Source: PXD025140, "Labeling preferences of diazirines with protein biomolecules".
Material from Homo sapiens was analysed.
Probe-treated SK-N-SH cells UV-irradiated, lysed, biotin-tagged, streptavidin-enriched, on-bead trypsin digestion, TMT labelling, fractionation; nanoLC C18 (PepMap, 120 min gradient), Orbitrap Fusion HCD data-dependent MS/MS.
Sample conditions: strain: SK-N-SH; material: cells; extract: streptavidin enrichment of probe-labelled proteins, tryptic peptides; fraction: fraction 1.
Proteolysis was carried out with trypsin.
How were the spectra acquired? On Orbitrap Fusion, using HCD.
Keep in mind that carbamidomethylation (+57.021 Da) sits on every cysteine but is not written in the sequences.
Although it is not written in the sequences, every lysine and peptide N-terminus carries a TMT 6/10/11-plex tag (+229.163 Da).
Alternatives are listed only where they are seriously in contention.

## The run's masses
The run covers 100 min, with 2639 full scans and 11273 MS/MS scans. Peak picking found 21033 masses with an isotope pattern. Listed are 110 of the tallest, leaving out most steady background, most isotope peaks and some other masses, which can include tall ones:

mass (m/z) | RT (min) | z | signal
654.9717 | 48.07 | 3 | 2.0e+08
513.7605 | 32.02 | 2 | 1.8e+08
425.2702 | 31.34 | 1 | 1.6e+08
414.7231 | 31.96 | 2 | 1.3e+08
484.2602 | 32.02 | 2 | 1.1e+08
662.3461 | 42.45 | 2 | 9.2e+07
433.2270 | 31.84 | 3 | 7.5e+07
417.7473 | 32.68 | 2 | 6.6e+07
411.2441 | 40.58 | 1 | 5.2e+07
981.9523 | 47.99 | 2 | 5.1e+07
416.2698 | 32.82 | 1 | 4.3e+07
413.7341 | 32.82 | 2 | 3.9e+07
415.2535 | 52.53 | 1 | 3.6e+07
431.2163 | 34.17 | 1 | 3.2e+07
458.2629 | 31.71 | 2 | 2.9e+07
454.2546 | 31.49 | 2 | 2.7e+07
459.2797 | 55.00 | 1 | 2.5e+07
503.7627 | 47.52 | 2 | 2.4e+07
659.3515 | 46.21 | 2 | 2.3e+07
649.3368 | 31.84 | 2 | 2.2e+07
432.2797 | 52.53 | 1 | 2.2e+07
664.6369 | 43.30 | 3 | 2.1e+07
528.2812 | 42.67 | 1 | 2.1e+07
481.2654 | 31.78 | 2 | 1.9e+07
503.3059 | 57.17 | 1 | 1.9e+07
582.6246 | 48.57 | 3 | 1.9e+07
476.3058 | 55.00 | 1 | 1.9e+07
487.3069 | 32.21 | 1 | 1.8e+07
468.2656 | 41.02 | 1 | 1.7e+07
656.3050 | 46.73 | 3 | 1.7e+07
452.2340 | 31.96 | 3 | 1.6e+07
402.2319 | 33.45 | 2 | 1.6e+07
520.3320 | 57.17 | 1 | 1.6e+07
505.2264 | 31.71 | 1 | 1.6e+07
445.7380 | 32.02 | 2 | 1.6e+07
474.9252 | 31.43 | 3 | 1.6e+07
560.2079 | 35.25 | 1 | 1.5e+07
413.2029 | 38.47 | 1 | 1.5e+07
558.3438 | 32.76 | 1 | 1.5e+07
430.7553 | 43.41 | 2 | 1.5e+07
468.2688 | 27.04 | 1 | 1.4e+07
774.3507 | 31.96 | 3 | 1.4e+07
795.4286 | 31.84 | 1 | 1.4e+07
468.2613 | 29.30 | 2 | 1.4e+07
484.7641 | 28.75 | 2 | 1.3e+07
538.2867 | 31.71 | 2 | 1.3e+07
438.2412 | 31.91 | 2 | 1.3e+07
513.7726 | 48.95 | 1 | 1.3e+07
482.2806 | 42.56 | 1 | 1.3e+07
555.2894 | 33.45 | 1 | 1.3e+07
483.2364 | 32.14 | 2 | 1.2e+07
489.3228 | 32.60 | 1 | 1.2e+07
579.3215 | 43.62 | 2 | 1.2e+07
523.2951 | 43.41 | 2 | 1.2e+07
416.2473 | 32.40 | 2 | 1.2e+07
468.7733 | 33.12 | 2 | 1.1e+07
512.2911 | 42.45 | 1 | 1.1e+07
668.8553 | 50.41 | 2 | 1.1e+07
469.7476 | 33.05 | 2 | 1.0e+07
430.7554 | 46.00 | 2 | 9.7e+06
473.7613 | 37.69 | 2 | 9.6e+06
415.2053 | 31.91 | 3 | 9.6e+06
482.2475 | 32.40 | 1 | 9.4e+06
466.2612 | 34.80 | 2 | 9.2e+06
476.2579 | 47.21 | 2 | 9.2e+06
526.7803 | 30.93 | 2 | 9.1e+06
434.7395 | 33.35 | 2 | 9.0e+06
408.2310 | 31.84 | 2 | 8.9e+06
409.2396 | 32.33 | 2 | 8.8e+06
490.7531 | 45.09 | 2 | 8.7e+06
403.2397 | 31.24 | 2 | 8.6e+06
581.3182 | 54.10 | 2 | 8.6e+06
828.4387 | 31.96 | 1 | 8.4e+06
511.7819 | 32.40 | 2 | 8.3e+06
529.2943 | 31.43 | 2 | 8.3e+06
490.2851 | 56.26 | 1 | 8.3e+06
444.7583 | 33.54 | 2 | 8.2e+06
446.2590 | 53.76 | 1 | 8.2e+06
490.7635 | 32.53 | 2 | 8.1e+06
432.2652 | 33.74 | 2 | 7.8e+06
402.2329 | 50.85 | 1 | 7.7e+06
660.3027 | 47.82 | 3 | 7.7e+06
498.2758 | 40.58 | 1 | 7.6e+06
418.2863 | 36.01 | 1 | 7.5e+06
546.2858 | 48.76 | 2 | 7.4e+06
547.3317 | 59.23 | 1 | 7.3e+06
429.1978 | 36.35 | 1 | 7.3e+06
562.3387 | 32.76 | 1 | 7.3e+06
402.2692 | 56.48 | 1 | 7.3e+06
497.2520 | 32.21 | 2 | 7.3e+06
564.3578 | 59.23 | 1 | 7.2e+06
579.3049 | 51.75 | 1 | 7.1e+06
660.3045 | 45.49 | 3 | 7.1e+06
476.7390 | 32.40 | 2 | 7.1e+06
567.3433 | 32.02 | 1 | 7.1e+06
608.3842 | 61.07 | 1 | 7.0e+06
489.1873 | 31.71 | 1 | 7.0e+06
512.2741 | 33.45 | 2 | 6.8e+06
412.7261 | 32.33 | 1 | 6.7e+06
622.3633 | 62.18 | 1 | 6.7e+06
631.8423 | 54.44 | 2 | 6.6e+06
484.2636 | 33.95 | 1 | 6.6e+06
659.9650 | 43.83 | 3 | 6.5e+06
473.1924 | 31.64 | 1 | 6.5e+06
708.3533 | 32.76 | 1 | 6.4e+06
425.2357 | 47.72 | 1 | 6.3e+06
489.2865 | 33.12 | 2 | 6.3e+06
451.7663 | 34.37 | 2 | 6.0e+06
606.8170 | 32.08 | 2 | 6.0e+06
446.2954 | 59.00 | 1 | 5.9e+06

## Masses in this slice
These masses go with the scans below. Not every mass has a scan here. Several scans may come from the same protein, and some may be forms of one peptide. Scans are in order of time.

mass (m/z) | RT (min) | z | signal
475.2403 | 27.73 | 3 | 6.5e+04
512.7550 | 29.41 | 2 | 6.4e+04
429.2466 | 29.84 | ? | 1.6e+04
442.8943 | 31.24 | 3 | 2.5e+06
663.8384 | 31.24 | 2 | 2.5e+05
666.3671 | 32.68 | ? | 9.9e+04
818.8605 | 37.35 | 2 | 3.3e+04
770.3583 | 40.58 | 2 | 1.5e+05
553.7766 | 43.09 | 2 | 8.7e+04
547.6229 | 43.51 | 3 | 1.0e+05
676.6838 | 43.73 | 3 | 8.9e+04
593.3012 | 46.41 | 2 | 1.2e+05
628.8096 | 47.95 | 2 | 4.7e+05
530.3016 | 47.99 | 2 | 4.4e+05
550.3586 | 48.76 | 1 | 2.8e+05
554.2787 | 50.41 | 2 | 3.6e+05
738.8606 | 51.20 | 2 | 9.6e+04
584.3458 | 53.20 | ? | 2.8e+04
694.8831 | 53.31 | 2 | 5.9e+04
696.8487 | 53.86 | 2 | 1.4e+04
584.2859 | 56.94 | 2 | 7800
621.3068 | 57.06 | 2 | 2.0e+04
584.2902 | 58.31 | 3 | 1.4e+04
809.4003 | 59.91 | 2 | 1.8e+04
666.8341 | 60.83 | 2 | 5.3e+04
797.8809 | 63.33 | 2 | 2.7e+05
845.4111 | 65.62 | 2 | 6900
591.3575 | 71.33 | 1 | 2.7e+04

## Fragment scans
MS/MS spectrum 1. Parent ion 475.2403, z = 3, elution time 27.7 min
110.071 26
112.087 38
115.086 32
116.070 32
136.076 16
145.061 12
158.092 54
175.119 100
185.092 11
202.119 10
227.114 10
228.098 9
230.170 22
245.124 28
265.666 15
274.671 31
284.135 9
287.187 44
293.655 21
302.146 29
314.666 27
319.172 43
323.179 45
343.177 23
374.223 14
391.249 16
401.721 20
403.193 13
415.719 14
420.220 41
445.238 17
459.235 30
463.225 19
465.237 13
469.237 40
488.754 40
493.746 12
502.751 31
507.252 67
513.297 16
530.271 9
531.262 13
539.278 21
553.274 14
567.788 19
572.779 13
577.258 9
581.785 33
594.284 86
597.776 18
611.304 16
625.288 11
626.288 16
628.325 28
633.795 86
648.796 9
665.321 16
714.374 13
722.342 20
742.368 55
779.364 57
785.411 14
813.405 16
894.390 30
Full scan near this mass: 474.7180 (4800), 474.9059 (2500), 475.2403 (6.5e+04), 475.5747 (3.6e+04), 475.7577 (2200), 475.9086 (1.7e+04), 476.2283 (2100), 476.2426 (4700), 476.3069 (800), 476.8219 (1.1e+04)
Labelled peaks: y(1) (175.12); y(6) (594.28); y(5) (507.25); y(9) (779.36); b(6)-NH3 (742.37); y(1)-NH3 (158.09); b(4)++ (323.18); y(3) (319.17); y(4) (420.22); p-H2O+++ (469.24); immonium R-NH3 (112.09); b(11)++ (581.79); b(9)++ (502.75); y(10) (894.39); b(8)++ (459.24); y(3)-NH3 (302.15); y(2)-NH3 (245.12); b(4)-NH3 (628.33); b(4)-NH3++ (314.67); b(5)-NH3++ (343.18); tag ion (230.17); y(8) (722.34); y(7) (665.32); b(3)-NH3 (513.30); b(7)-NH3 (813.41); b(3)++ (265.67); b(10)++ (553.27); b(2) (374.22); b(7)++ (415.72); b(11)-H2O++ (572.78); y(4)-NH3 (403.19); b(9)-H2O++ (493.75); internal GS (145.06); y(6)-NH3 (577.26)
Top hit: GSRDGGASSTGSR
Probability: 0.99
Runners-up: none

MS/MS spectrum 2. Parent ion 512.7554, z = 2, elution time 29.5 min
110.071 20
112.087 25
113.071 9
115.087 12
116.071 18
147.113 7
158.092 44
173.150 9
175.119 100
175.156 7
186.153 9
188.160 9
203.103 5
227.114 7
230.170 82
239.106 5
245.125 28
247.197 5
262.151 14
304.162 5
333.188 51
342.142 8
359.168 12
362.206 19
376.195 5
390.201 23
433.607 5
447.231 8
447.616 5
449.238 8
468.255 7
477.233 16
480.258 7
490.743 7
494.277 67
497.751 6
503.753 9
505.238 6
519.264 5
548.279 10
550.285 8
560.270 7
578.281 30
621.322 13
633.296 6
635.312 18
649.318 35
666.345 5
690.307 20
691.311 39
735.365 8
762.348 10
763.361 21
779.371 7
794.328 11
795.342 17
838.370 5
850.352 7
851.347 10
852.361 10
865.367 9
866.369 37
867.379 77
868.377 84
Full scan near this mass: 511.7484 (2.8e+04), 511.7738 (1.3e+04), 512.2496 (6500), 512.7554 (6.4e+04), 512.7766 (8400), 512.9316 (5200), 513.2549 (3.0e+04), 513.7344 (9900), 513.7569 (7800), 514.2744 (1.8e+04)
Labelled peaks: y(1) (175.12); tag ion (230.17); y(1)-NH3 (158.09); b(4) (649.32); b(3) (578.28); y(2)-NH3 (245.13); immonium R-NH3 (112.09); b(1) (390.20); b(5) (763.36); a(1) (362.21); y(6) (635.31); b(2) (477.23); y(2) (262.15); a(4) (621.32); y(3)-NH3 (359.17); y(5) (548.28); p-H2O++ (503.75); a(3) (550.29); y(4) (447.23); a(2) (449.24); a(5) (735.37); b(3)-H2O (560.27); y(3) (376.20)
Top hit: CSTANSR
Probability: 0.99
Runners-up: none
Likely also present: CQGDASR (2+), giving y(3) (333.19); y(5) (505.24); y(6) (633.30); b(4) (690.31)

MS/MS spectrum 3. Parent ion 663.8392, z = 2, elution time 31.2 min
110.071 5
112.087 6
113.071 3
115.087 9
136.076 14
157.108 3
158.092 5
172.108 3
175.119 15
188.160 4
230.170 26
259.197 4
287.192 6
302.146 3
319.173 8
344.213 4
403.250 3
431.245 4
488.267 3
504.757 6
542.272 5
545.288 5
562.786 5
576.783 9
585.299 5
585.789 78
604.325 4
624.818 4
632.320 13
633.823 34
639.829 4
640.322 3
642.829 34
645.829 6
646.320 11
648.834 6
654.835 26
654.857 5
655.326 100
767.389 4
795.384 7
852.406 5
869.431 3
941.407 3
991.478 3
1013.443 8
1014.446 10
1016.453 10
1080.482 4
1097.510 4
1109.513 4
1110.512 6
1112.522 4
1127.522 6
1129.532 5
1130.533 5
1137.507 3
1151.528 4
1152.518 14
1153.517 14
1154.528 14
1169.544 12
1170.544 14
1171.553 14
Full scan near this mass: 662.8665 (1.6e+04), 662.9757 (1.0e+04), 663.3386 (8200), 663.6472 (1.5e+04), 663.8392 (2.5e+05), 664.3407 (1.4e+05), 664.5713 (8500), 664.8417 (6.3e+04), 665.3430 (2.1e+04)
Labelled peaks: p-NH3++ (655.33); tag ion (230.17); p-H2O++ (654.84); y(1) (175.12); immonium Y (136.08); b(6) (632.32); b(11)++ (576.78); y(3) (319.17); b(7) (795.38); immonium R-NH3 (112.09); b(1) (287.19); b(9)++ (504.76); b(5) (545.29); y(1)-NH3 (158.09); b(8) (852.41); a(1) (259.20); a(6) (604.33); a(7) (767.39); b(2) (344.21); b(3) (431.25); y(1)-H2O (157.11); b(9)-NH3 (991.48); b(4) (488.27); a(3) (403.25); y(3)-NH3 (302.15)
Top hit: GGSGGSYGRGSR
Probability: 0.99
Runners-up: none

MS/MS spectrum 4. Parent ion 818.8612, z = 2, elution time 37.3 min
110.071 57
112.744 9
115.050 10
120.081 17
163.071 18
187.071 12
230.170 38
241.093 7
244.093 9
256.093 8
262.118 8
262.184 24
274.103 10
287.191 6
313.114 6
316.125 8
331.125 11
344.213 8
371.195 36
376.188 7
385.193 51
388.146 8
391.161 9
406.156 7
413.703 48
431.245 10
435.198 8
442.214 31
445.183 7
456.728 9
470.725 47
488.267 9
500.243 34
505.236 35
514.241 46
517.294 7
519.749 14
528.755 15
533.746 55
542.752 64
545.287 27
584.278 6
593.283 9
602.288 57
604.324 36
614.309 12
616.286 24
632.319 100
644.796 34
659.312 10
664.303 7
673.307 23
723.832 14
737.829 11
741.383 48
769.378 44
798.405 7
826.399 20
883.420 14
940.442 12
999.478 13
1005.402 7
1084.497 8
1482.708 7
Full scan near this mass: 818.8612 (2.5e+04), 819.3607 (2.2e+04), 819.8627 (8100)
Labelled peaks: b(6) (632.32); b(12)++ (542.75); immonium H (110.07); b(12)-H2O++ (533.75); a(7) (741.38); b(10)++ (470.73); b(11)++ (514.24); b(7) (769.38); tag ion (230.17); a(6) (604.32); b(11)-H2O++ (505.24); b(14)++ (644.80); b(9)++ (442.21); b(5) (545.29); b(13)++ (616.29); b(15)++ (673.31); b(8) (826.40); y(2) (163.07); immonium F (120.08); b(9) (883.42); internal GE (187.07); b(10) (940.44); b(6)-H2O (614.31); b(16)++ (737.83); y(4)-H2O (331.13); internal GG (115.05); b(3) (431.25); y(3)-H2O (274.10); internal GGE (244.09); b(4) (488.27); internal FGGE (391.16); b(12) (1084.50); y(5)-H2O (388.15); b(2) (344.21); internal GFG (262.12); y(12) (1005.40); a(5) (517.29); a(8) (798.41); y(5) (406.16); b(15)-H2O++ (664.30); b(1) (287.19)
Top hit: GGSGGSHGGGSGFGGESG
Probability: 0.99
Runners-up: none

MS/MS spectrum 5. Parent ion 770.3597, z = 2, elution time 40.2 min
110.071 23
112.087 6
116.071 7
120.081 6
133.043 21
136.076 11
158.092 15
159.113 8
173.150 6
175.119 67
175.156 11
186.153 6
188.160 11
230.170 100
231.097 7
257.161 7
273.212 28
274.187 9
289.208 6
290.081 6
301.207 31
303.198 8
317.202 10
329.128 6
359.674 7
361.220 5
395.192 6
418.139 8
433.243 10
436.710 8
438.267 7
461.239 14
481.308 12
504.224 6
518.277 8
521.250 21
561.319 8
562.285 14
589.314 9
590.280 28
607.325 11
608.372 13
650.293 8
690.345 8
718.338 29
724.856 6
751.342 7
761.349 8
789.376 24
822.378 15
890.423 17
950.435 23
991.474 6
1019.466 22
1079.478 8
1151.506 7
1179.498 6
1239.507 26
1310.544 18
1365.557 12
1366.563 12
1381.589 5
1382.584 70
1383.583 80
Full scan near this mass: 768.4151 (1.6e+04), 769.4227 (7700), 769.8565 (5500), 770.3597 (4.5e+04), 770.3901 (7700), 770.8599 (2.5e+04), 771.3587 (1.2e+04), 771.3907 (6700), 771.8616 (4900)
Labelled peaks: tag ion (230.17); y(1) (175.12); b(1) (301.21); b(4) (718.34); b(3) (590.28); a(1) (273.21); y(10) (1239.51); b(5) (789.38); y(8) (950.44); b(7) (1019.47); immonium C(cam) (133.04); y(4) (521.25); b(6) (890.42); y(7) (822.38); y(1)-NH3 (158.09); b(2) (461.24); a(3) (562.29); a(2) (433.24); y(2) (274.19); p-H2O++ (761.35); y(5) (650.29); internal CEQ (418.14); y(9) (1079.48); a(4) (690.35); internal TE (231.10); y(2)-NH3 (257.16); y(6) (751.34); a(8) (1151.51); y(4)-NH3 (504.22); a(7) (991.47); immonium R-NH3 (112.09); internal CE (290.08); b(8) (1179.50); y(3) (361.22)
Top hit: ACEQATECSVR
Probability: 0.99
Runners-up: none

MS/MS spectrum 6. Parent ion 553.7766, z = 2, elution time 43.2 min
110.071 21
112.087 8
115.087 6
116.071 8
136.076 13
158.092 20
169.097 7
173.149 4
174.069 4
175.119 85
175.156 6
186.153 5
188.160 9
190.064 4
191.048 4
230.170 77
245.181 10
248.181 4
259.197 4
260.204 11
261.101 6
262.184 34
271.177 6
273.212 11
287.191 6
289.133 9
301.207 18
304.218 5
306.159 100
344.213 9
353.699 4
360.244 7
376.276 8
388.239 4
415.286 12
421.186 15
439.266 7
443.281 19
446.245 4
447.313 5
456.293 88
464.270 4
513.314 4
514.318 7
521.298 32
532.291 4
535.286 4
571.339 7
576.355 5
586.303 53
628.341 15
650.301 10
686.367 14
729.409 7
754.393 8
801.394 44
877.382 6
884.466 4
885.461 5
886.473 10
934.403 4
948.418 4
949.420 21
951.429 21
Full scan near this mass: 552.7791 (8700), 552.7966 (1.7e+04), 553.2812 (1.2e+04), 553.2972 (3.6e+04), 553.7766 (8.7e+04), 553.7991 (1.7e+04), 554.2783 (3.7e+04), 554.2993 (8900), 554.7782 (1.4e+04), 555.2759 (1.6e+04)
Labelled peaks: y(2) (306.16); y(1) (175.12); tag ion (230.17); b(6) (801.39); y(1)-NH3 (158.09); b(3) (443.28); y(3) (421.19); b(5) (686.37); a(3) (415.29); b(2) (344.21); y(2)-NH3 (289.13); immonium R-NH3 (112.09); b(4) (571.34); b(1) (287.19); a(1) (259.20)
Top hit: GGVQDDMR
Probability: 0.99
Runners-up: none

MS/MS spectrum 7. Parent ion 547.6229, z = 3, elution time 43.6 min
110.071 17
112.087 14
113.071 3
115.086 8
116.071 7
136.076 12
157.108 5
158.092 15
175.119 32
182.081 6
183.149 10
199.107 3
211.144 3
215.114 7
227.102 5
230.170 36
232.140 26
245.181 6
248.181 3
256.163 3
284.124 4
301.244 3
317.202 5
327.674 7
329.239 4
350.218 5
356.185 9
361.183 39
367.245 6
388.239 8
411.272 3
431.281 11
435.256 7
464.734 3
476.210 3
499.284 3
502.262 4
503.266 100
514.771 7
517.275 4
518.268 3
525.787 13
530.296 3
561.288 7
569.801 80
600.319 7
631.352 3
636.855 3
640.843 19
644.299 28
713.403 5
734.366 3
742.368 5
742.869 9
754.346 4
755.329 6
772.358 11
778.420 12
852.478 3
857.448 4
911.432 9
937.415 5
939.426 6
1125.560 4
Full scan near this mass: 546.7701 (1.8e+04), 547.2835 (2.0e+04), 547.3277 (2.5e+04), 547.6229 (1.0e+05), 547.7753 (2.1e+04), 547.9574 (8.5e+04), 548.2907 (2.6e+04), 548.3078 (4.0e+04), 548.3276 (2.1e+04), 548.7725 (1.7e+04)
Labelled peaks: b(3) (503.27); y(10)++ (569.80); y(3) (361.18); tag ion (230.17); y(1) (175.12); y(6) (644.30); y(2) (232.14); b(10)++ (640.84); y(1)-NH3 (158.09); immonium R-NH3 (112.09); y(7) (772.36); internal PI-CO (183.15); y(8)-NH3 (911.43); b(2) (388.24); y(10)-NH3++ (561.29); b(4) (600.32); b(6)++ (435.26); y(2)-NH3 (215.11); y(7)-NH3 (755.33); internal PIR (367.25); b(1) (317.20); y(1)-H2O (157.11); b(5) (713.40); internal ADP (284.12); y(7)-H2O (754.35); y(4) (476.21); y(8)++ (464.73); b(7)++ (499.28); internal PI (211.14); b(6)-NH3 (852.48)
Top hit: SADPIRQPADEGR
Probability: 0.99
Runners-up: none

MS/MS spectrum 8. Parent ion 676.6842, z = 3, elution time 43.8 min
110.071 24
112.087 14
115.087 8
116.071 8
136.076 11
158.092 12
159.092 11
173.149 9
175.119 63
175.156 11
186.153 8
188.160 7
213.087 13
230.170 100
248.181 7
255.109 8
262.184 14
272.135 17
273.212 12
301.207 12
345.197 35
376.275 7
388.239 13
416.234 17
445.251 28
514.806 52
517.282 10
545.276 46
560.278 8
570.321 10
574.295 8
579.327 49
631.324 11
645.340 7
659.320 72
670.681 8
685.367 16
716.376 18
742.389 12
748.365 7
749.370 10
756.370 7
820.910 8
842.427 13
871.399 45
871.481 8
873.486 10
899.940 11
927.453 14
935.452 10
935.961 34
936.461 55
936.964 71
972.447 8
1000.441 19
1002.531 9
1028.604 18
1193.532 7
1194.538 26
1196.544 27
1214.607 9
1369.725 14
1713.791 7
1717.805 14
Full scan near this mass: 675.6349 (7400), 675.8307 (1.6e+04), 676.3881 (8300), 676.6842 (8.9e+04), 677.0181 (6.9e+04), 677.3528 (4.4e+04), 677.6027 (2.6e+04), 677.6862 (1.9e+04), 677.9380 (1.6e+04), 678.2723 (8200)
Labelled peaks: tag ion (230.17); b(4) (659.32); y(1) (175.12); y(7)++ (514.81); y(8)++ (579.33); b(3) (545.28); b(6) (871.40); b(1) (345.20); y(4) (445.25); b(7) (1000.44); y(7) (1028.60); y(2)-NH3 (272.14); b(2) (416.23); y(10)++ (685.37); immonium R-NH3 (112.09); y(10) (1369.73); y(13)++ (842.43); internal PD (213.09); y(1)-NH3 (158.09); y(11)++ (742.39); a(4) (631.32); a(3) (517.28); y(8)-H2O++ (570.32); y(5) (574.30); b(11)++ (820.91); p-H2O+++ (670.68); a(7) (972.45); b(5) (756.37)
Top hit: DAENPDEPKEGVNR
Probability: 0.99
Runners-up: none

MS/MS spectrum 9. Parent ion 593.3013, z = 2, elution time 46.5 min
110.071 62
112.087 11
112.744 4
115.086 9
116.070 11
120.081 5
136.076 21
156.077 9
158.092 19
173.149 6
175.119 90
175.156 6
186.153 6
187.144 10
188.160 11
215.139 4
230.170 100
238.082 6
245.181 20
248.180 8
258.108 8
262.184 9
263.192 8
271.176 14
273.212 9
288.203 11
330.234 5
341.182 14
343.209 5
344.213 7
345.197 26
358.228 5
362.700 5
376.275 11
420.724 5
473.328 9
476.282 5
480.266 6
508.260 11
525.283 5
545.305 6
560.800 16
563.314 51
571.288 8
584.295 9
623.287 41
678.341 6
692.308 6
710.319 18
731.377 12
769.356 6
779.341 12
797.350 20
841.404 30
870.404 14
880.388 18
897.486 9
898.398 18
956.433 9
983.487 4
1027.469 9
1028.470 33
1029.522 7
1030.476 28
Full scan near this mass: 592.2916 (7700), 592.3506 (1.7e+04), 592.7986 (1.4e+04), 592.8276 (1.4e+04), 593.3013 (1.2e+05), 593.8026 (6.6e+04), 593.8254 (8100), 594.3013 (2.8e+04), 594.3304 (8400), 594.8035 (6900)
Labelled peaks: tag ion (230.17); y(1) (175.12); y(5) (563.31); b(3) (623.29); y(7) (841.40); b(1) (345.20); immonium Y (136.08); b(5) (797.35); y(1)-NH3 (158.09); b(4) (710.32); b(6) (898.40); b(6)-H2O (880.39); a(6) (870.40); y(2)-NH3 (271.18); b(5)-H2O (779.34); immonium R-NH3 (112.09); y(2) (288.20); b(2) (508.26); internal TI-CO (187.14); p-H2O++ (584.30); a(2) (480.27); y(5)-H2O (545.31); a(5) (769.36); y(6) (678.34); b(4)-H2O (692.31); y(4) (476.28); internal TI (215.14)
Top hit: DYDSSTIR
Probability: 0.99
Runners-up: none

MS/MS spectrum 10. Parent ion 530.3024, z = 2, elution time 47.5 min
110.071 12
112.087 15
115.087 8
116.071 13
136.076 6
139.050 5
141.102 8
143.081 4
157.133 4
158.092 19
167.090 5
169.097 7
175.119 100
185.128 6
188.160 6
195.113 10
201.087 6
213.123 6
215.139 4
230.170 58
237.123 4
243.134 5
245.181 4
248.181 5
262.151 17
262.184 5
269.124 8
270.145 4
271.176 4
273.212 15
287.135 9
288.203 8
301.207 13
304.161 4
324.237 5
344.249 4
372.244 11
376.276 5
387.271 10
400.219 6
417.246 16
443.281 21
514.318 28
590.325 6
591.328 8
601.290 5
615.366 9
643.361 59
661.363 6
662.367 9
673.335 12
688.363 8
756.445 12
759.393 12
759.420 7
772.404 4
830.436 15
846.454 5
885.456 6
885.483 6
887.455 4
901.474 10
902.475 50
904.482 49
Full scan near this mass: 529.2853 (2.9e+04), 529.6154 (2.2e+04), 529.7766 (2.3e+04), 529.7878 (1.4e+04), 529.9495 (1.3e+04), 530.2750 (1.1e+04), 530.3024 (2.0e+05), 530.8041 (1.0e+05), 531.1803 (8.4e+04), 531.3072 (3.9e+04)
Labelled peaks: y(1) (175.12); b(5) (643.36); tag ion (230.17); b(4) (514.32); b(3) (443.28); y(1)-NH3 (158.09); y(3) (417.25); immonium R-NH3 (112.09); a(1) (273.21); b(1) (301.21); b(6) (756.45); y(7) (759.39); b(2) (372.24); a(5) (615.37); y(2)-NH3 (287.14); y(6) (688.36); internal AA-CO (115.09); y(3)-NH3 (400.22); b(7) (885.48); internal AE (201.09); internal EL (243.13); internal EL-CO (215.14); y(2) (304.16); internal AA (143.08); a(2) (344.25)
Top hit: AAAAELER
Probability: 0.99
Runners-up: none

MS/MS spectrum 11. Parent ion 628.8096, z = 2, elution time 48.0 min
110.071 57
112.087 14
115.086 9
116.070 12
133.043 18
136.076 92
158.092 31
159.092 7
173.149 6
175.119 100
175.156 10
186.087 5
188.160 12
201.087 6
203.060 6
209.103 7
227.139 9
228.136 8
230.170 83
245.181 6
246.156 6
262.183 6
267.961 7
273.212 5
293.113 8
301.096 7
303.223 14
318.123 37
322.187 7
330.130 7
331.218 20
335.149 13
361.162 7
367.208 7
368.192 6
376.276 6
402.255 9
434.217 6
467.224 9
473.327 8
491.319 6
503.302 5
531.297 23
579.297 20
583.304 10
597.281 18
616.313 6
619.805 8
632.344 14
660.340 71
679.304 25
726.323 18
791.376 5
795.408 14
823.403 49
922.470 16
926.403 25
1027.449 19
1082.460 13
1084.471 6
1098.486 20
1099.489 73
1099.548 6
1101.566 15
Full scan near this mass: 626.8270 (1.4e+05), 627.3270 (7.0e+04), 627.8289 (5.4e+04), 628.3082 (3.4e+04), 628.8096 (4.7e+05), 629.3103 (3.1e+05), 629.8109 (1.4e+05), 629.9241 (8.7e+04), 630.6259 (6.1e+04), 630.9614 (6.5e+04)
Labelled peaks: y(1) (175.12); immonium Y (136.08); tag ion (230.17); b(4) (660.34); b(5) (823.40); y(2)-NH3 (318.12); y(1)-NH3 (158.09); y(7) (926.40); b(3) (531.30); b(1) (331.22); y(4) (597.28); immonium C(cam) (133.04); y(5) (726.32); b(6) (922.47); immonium R-NH3 (112.09); a(4) (632.34); a(5) (795.41); a(1) (303.22); y(2) (335.15); b(2) (402.26); p-H2O++ (619.81); internal EY (293.11); internal AEE (330.13); internal AE (201.09); y(3) (434.22); a(3) (503.30)
Top hit: TAEEYVCR
Probability: 0.99
Runners-up: none

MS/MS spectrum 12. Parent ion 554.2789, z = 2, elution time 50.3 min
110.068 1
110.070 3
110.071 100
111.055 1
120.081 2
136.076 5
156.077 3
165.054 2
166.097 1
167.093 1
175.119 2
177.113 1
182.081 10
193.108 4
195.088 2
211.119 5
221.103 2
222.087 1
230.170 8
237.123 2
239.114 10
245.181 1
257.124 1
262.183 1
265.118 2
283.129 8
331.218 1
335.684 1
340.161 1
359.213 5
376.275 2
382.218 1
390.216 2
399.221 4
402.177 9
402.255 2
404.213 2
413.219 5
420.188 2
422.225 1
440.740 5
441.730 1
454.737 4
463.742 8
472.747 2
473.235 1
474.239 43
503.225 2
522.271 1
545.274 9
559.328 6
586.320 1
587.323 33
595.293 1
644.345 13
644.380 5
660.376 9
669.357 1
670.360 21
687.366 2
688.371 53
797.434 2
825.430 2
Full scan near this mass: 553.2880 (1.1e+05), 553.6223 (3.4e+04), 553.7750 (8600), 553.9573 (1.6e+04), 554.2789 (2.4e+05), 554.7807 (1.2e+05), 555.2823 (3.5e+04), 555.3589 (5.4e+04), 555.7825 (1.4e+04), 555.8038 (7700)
Labelled peaks: immonium H (110.07); b(4) (688.37); b(2) (474.24); b(3) (587.32); b(4)-H2O (670.36); y(1) (182.08); internal TH (239.11); a(4) (660.38); y(3)-H2O (402.18); p-H2O++ (545.27); tag ion (230.17); b(6)++ (463.74); y(2) (283.13); a(3) (559.33); b(1) (359.21); immonium Y (136.08); b(5)++ (413.22); internal TH-CO (211.12); b(6)-H2O++ (454.74); y(3) (420.19); internal TH-H2O (221.10); a(5) (797.43); b(5) (825.43); b(5)-H2O++ (404.21); y(2)-H2O (265.12); y(4)-H2O (503.23); a(1) (331.22); internal THT (340.16)
Top hit: EDITHTY
Probability: 0.99
Runners-up: none

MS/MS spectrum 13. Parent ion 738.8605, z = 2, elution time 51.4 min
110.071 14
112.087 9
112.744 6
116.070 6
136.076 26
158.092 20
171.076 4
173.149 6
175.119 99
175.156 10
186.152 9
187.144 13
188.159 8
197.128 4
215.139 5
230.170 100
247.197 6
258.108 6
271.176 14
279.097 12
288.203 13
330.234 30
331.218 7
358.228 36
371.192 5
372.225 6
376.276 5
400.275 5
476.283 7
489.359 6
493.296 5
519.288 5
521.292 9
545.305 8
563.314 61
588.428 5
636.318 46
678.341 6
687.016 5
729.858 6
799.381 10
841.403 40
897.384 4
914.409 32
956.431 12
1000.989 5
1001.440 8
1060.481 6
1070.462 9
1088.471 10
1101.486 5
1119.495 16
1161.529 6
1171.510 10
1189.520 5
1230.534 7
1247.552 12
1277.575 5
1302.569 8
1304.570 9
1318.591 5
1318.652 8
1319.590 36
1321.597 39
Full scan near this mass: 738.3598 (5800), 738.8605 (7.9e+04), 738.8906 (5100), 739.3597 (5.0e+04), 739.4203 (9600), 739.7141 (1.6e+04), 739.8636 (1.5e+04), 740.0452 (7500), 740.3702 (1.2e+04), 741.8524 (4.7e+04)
Relative to scan 9, the neutral mass is about 291.12 Da heavier. Recurring here: scan 9's y(1), y(2), y(4), y(5), y(6) and y(7). Shifted by that mass: scan 9's b(1) to 636.32 (b(3) here), b(2) to 799.38 (b(4) here), b(3) to 914.41 (b(5) here), b(4) to 1001.44 (b(6) here), b(5) to 1088.47 (b(7) here).
Labelled peaks: tag ion (230.17); y(1) (175.12); y(5) (563.31); b(3) (636.32); y(7) (841.40); b(1) (358.23); b(5) (914.41); a(1) (330.23); immonium Y (136.08); y(1)-NH3 (158.09); y(9) (1119.50); y(2)-NH3 (271.18); y(2) (288.20); internal TI-CO (187.14); internal YD (279.10); y(8) (956.43); b(4) (799.38); b(7) (1088.47); b(8)-H2O (1171.51); immonium R-NH3 (112.09); b(7)-H2O (1070.46); b(2) (521.29); b(6) (1001.44); y(5)-H2O (545.31); y(4) (476.28); a(8) (1161.53); a(7) (1060.48); p-H2O++ (729.86); y(3)-NH3 (372.23); y(6) (678.34); a(2) (493.30); y(9)-H2O (1101.49); b(8) (1189.52); internal TI (215.14); b(5)-NH3 (897.38); internal TI-H2O (197.13)
Top hit: QYDYDSSTIR
Probability: 0.99
Runners-up: none

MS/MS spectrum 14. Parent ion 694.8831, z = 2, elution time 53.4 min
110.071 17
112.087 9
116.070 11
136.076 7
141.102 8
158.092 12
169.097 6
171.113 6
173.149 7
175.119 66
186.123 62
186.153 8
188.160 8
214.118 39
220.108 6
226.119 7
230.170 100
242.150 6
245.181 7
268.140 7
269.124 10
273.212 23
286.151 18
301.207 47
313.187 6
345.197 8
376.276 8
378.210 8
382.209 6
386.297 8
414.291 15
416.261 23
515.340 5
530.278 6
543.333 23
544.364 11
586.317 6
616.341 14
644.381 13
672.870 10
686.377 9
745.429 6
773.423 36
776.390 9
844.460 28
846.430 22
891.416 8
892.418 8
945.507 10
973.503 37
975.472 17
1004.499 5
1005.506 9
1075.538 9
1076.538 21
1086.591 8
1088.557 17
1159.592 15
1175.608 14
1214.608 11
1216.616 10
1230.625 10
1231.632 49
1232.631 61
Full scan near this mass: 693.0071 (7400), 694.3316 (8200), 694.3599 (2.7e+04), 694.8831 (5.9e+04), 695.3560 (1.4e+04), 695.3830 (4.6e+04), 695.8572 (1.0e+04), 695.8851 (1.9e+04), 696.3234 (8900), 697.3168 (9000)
Labelled peaks: tag ion (230.17); y(1) (175.12); b(1) (301.21); b(7) (973.50); b(5) (773.42); b(6) (844.46); a(1) (273.21); b(3) (543.33); y(3) (416.26); y(7) (846.43); y(2)-NH3 (286.15); y(8) (975.47); y(9) (1088.56); b(2) (414.29); y(5) (616.34); b(4) (644.38); y(1)-NH3 (158.09); a(7) (945.51); immonium R-NH3 (112.09); b(8) (1086.59); a(2) (386.30); a(5) (745.43); internal LQ (242.15); a(3) (515.34)
Top hit: AIETEAELQR
Probability: 0.99
Runners-up: none

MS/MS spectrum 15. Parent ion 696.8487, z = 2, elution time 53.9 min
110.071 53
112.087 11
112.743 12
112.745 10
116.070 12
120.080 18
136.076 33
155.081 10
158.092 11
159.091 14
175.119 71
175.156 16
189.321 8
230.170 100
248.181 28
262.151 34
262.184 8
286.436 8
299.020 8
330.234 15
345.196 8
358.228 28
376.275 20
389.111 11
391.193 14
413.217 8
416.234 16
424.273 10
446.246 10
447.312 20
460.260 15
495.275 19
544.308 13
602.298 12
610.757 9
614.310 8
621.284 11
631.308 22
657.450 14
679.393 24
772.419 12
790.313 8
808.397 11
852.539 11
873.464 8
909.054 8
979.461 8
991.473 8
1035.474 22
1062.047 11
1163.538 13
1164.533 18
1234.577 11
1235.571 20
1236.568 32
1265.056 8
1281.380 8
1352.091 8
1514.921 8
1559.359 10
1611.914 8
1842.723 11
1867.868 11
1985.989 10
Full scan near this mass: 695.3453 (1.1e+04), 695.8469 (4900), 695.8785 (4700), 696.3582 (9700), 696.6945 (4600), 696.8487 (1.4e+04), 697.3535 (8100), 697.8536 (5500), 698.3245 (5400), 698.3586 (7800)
Labelled peaks: tag ion (230.17); y(1) (175.12); y(2) (262.15); b(1) (358.23); y(8) (1035.47); a(1) (330.23); immonium W (159.09); y(3) (391.19); b(2) (544.31); b(4) (772.42); immonium R-NH3 (112.09); y(5) (621.28); y(1)-NH3 (158.09); b(5) (873.46)
Top hit: QWVETEESR
Probability: 0.99
Runners-up: none

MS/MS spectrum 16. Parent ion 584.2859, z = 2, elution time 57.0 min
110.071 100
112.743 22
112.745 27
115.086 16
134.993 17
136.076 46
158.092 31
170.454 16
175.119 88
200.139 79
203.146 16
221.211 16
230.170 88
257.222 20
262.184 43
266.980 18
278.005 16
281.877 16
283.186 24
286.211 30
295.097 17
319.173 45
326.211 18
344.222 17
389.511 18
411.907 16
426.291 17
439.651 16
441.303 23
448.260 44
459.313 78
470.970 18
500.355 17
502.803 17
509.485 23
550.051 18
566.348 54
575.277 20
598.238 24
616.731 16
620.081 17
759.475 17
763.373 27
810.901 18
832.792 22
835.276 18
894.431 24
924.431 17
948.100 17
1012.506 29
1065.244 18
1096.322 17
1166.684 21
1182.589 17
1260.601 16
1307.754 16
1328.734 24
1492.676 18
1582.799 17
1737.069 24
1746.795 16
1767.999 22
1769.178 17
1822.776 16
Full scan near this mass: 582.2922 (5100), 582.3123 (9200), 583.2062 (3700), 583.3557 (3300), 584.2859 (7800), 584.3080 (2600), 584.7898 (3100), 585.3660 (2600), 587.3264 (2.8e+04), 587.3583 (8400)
Labelled peaks: no assignments
Top hit: unidentified

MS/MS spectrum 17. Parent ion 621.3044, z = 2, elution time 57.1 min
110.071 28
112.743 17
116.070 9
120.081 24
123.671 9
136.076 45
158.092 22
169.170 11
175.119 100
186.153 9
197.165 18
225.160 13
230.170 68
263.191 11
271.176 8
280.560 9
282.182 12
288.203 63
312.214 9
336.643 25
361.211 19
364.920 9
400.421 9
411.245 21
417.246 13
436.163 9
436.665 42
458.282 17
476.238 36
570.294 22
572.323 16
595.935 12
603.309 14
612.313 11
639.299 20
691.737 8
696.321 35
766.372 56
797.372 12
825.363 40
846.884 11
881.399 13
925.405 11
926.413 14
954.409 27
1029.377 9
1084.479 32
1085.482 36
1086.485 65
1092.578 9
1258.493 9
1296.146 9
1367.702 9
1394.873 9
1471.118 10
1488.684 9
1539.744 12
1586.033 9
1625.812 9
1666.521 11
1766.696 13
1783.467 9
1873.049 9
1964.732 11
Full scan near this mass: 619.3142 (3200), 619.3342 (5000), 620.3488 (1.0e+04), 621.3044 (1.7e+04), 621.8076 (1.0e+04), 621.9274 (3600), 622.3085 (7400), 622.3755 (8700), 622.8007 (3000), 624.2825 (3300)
Labelled peaks: y(1) (175.12); tag ion (230.17); y(2) (288.20); y(6) (766.37); immonium Y (136.08); b(5) (825.36); b(2) (476.24); b(4) (696.32); b(6) (954.41); y(1)-NH3 (158.09); b(3) (639.30); b(1) (361.21); y(5) (603.31); a(6) (926.41); y(7) (881.40); y(3) (417.25); a(5) (797.37); y(2)-NH3 (271.18)
Top hit: MDYGEELR
Probability: 0.99
Runners-up: none

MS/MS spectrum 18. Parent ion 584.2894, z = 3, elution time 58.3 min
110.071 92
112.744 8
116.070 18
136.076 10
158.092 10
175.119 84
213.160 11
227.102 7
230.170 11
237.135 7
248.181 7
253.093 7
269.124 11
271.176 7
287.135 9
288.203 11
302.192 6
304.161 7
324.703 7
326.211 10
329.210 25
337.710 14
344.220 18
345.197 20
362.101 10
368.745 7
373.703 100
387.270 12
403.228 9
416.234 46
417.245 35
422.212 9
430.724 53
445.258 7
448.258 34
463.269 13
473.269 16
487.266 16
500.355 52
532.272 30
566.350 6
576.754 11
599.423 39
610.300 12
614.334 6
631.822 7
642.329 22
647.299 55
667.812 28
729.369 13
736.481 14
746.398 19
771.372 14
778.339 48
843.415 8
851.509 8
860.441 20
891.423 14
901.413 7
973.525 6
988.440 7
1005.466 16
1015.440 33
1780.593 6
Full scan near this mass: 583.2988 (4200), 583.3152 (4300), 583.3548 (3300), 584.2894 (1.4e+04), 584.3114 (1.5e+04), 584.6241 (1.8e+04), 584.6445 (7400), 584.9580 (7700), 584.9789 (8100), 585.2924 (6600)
Labelled peaks: b(5)++ (373.70); y(1) (175.12); y(5) (647.30); b(6)++ (430.72); y(6) (778.34); y(3) (417.25); y(4) (532.27); b(10)++ (667.81); b(6) (860.44); b(5) (746.40); b(7)++ (487.27); y(8) (1005.47); y(7) (891.42); b(5)-NH3 (729.37); b(9)++ (610.30); tag ion (230.17); internal MDD (362.10); y(1)-NH3 (158.09); y(2)-NH3 (287.14); b(6)-NH3++ (422.21); b(6)-NH3 (843.42); y(2) (304.16); y(8)-NH3 (988.44); b(7) (973.53)
Top hit: RGSTDNLMDDIER
Probability: 0.99
Runners-up: none

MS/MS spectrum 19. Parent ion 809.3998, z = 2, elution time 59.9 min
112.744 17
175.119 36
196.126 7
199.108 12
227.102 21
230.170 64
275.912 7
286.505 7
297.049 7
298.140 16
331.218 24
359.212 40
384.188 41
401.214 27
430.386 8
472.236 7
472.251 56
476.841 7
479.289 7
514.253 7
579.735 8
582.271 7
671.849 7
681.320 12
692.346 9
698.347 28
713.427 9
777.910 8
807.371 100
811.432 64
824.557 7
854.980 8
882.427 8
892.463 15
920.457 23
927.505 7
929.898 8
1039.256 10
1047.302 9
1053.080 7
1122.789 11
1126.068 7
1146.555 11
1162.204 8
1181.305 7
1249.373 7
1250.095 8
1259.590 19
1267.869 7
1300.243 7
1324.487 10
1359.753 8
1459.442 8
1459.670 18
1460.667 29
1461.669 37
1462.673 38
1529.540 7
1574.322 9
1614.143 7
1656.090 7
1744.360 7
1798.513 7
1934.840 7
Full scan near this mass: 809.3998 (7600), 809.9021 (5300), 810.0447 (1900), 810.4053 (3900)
Labelled peaks: b(5) (807.37); y(7) (811.43); tag ion (230.17); y(4) (472.25); y(3)-NH3 (384.19); b(1) (359.21); y(1) (175.12); y(6) (698.35); y(3) (401.21); a(1) (331.22); b(6) (920.46); internal PE (227.10); y(11) (1259.59); internal PEA (298.14); a(6) (892.46); y(6)-NH3 (681.32); internal PE-CO (199.11); b(8) (1146.56); b(4) (692.35)
Top hit: EFGEDIPEAPER
Probability: 0.99
Runners-up: none

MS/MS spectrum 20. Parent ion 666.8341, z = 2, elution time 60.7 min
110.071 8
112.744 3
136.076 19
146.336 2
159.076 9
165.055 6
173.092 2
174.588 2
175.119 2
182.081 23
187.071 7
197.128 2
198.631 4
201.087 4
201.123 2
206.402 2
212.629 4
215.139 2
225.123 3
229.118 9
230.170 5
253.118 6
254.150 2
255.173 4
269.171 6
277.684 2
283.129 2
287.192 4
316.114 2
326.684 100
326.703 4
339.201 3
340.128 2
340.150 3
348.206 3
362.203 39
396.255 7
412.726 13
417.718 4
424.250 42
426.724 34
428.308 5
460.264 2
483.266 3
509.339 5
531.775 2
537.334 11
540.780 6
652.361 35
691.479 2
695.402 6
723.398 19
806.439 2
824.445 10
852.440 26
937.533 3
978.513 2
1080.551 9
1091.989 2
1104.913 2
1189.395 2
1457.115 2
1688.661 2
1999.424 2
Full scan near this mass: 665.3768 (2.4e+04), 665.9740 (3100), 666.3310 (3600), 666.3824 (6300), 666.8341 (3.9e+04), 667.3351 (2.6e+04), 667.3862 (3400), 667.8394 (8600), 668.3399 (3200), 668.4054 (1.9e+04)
Labelled peaks: b(2) (424.25); b(5)++ (362.20); b(4) (652.36); b(6)++ (426.72); b(6) (852.44); y(1) (182.08); b(5) (723.40); immonium Y (136.08); b(3) (537.33); a(6) (824.45); internal DA-CO (159.08); internal LD (229.12); b(8) (1080.55); immonium H (110.07); a(2) (396.26); internal DA (187.07); y(2) (253.12); a(5) (695.40); b(8)++ (540.78); a(3) (509.34); tag ion (230.17); b(1) (287.19); b(6)-H2O++ (417.72); internal AE (201.09); b(7)++ (483.27); internal DAE (316.11); b(8)-H2O++ (531.78); internal LD-CO (201.12); internal AE-CO (173.09)
Top hit: GHLDAELDAY
Probability: 0.99
Runners-up: none

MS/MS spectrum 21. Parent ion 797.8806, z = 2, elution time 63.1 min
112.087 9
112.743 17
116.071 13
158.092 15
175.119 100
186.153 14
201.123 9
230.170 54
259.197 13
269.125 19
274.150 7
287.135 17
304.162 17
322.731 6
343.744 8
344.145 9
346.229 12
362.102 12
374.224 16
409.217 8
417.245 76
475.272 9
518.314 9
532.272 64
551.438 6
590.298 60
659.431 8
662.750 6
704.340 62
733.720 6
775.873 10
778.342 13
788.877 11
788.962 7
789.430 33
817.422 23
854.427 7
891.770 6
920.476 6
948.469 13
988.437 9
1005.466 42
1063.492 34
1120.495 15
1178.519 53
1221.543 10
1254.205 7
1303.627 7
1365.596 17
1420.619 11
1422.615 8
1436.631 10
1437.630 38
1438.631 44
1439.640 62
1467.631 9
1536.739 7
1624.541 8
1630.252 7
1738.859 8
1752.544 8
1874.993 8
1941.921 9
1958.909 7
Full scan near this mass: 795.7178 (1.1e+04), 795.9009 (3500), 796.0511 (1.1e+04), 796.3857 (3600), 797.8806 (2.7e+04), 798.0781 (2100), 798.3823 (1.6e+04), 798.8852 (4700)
Compared with scan 18, the neutral mass is about 156.10 Da lighter. The peaks in common include that scan's y(1), y(2), y(3), y(4), y(6) and y(8). Moved by the same mass: scan 18's b(5) to 590.30 (b(4) here), b(6) to 704.34 (b(5) here), b(7) to 817.42 (b(6) here).
Labelled peaks: y(1) (175.12); y(3) (417.25); y(4) (532.27); b(5) (704.34); b(4) (590.30); tag ion (230.17); b(9) (1178.52); y(8) (1005.47); b(8) (1063.49); a(6) (789.43); b(6) (817.42); y(2)-NH3 (287.14); y(2) (304.16); b(2) (374.22); y(1)-NH3 (158.09); y(9) (1120.50); b(7) (948.47); a(1) (259.20); y(6) (778.34); internal MDD (362.10); a(2) (346.23); p-H2O++ (788.88); y(10) (1221.54); internal DDI (344.15); b(3) (475.27); y(8)-NH3 (988.44); immonium R-NH3 (112.09); a(7) (920.48)
Top hit: GSTDNLMDDIER
Probability: 0.99
Runners-up: none

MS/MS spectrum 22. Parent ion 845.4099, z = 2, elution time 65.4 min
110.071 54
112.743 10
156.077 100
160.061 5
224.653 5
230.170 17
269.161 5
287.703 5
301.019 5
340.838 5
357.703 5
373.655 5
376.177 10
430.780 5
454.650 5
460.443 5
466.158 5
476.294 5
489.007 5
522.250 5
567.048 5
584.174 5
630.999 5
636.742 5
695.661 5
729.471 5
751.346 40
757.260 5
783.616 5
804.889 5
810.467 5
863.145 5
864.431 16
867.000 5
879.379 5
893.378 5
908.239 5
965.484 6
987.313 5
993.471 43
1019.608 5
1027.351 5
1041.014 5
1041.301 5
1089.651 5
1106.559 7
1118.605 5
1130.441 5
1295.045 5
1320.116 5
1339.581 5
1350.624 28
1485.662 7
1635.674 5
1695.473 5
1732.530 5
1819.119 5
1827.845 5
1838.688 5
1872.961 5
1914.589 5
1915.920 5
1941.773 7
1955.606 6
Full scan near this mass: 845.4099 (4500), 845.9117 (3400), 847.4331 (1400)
Labelled peaks: y(1) (156.08); immonium H (110.07); b(6) (993.47); b(4) (751.35); b(9) (1350.62); tag ion (230.17); b(5) (864.43); b(7) (1106.56); a(6) (965.48); y(2) (269.16)
Top hit: YNEDLELEDAIH
Probability: 0.99
Runners-up: none

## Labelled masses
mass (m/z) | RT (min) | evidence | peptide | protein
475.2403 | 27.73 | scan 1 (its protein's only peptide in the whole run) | GSRDGGASSTGSR | MINPP1 (rests on one peptide)
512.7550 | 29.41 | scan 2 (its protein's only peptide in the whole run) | CSTANSR | USP24 (rests on one peptide)
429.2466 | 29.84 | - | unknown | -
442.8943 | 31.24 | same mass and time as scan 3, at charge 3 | GGSGGSYGRGSR | KRT9 (or a close relative), a contaminant
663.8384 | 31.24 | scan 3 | GGSGGSYGRGSR | KRT9 (or a close relative), a contaminant
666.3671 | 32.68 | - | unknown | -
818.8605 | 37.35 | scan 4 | GGSGGSHGGGSGFGGESG | KRT9 (or a close relative), a contaminant
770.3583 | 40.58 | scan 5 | ACEQATECSVR | IGF2R
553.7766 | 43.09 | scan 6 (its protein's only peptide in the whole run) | GGVQDDMR | ALDH1B1 (rests on one peptide)
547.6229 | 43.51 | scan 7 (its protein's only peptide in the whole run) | SADPIRQPADEGR | THSD7A (rests on one peptide)
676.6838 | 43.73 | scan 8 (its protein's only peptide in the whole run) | DAENPDEPKEGVNR | RAB3GAP2 (rests on one peptide)
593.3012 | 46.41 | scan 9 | DYDSSTIR | NIBAN1
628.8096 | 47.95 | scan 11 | TAEEYVCR | TGM2
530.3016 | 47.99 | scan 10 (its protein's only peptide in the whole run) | AAAAELER | CHPF2 (rests on one peptide)
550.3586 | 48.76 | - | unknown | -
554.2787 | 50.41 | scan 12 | EDITHTY | TGM2
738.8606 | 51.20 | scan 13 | QYDYDSSTIR | NIBAN1
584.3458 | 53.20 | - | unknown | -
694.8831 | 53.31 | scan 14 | AIETEAELQR | MVP
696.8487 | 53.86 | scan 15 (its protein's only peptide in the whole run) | QWVETEESR | TMEM43 (rests on one peptide)
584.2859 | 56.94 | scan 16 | unknown | -
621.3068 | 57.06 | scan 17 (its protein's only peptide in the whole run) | MDYGEELR | SYT11 (rests on one peptide)
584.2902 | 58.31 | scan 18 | RGSTDNLMDDIER | CCT8
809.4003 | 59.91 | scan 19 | EFGEDIPEAPER | NARS1
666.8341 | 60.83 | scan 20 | GHLDAELDAY | CHTOP
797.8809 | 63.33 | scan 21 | GSTDNLMDDIER | CCT8
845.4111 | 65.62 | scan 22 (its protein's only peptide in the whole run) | YNEDLELEDAIH | PSMA2 (rests on one peptide)
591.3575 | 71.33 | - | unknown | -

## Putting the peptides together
- Scans 3 and 4: 2 peptides of Keratin, type I cytoskeletal 9 (KRT9, P35527), a common contaminant. These scans cover residues 479-490 and 580-597 of its 623 residues.
- Scans 9 and 13: 2 peptides of Protein Niban 1 (NIBAN1, Q9BZQ8). These scans cover residues 483-492 of its 928 residues.
- Scans 11 and 12: 2 peptides of Protein-glutamine gamma-glutamyltransferase 2 (TGM2, P21980). These scans cover residues 437-443 and 499-506 of its 687 residues.
- Scans 18 and 21: 2 peptides of T-complex protein 1 subunit theta (CCT8, P50990). These scans cover residues 378-390 of its 548 residues.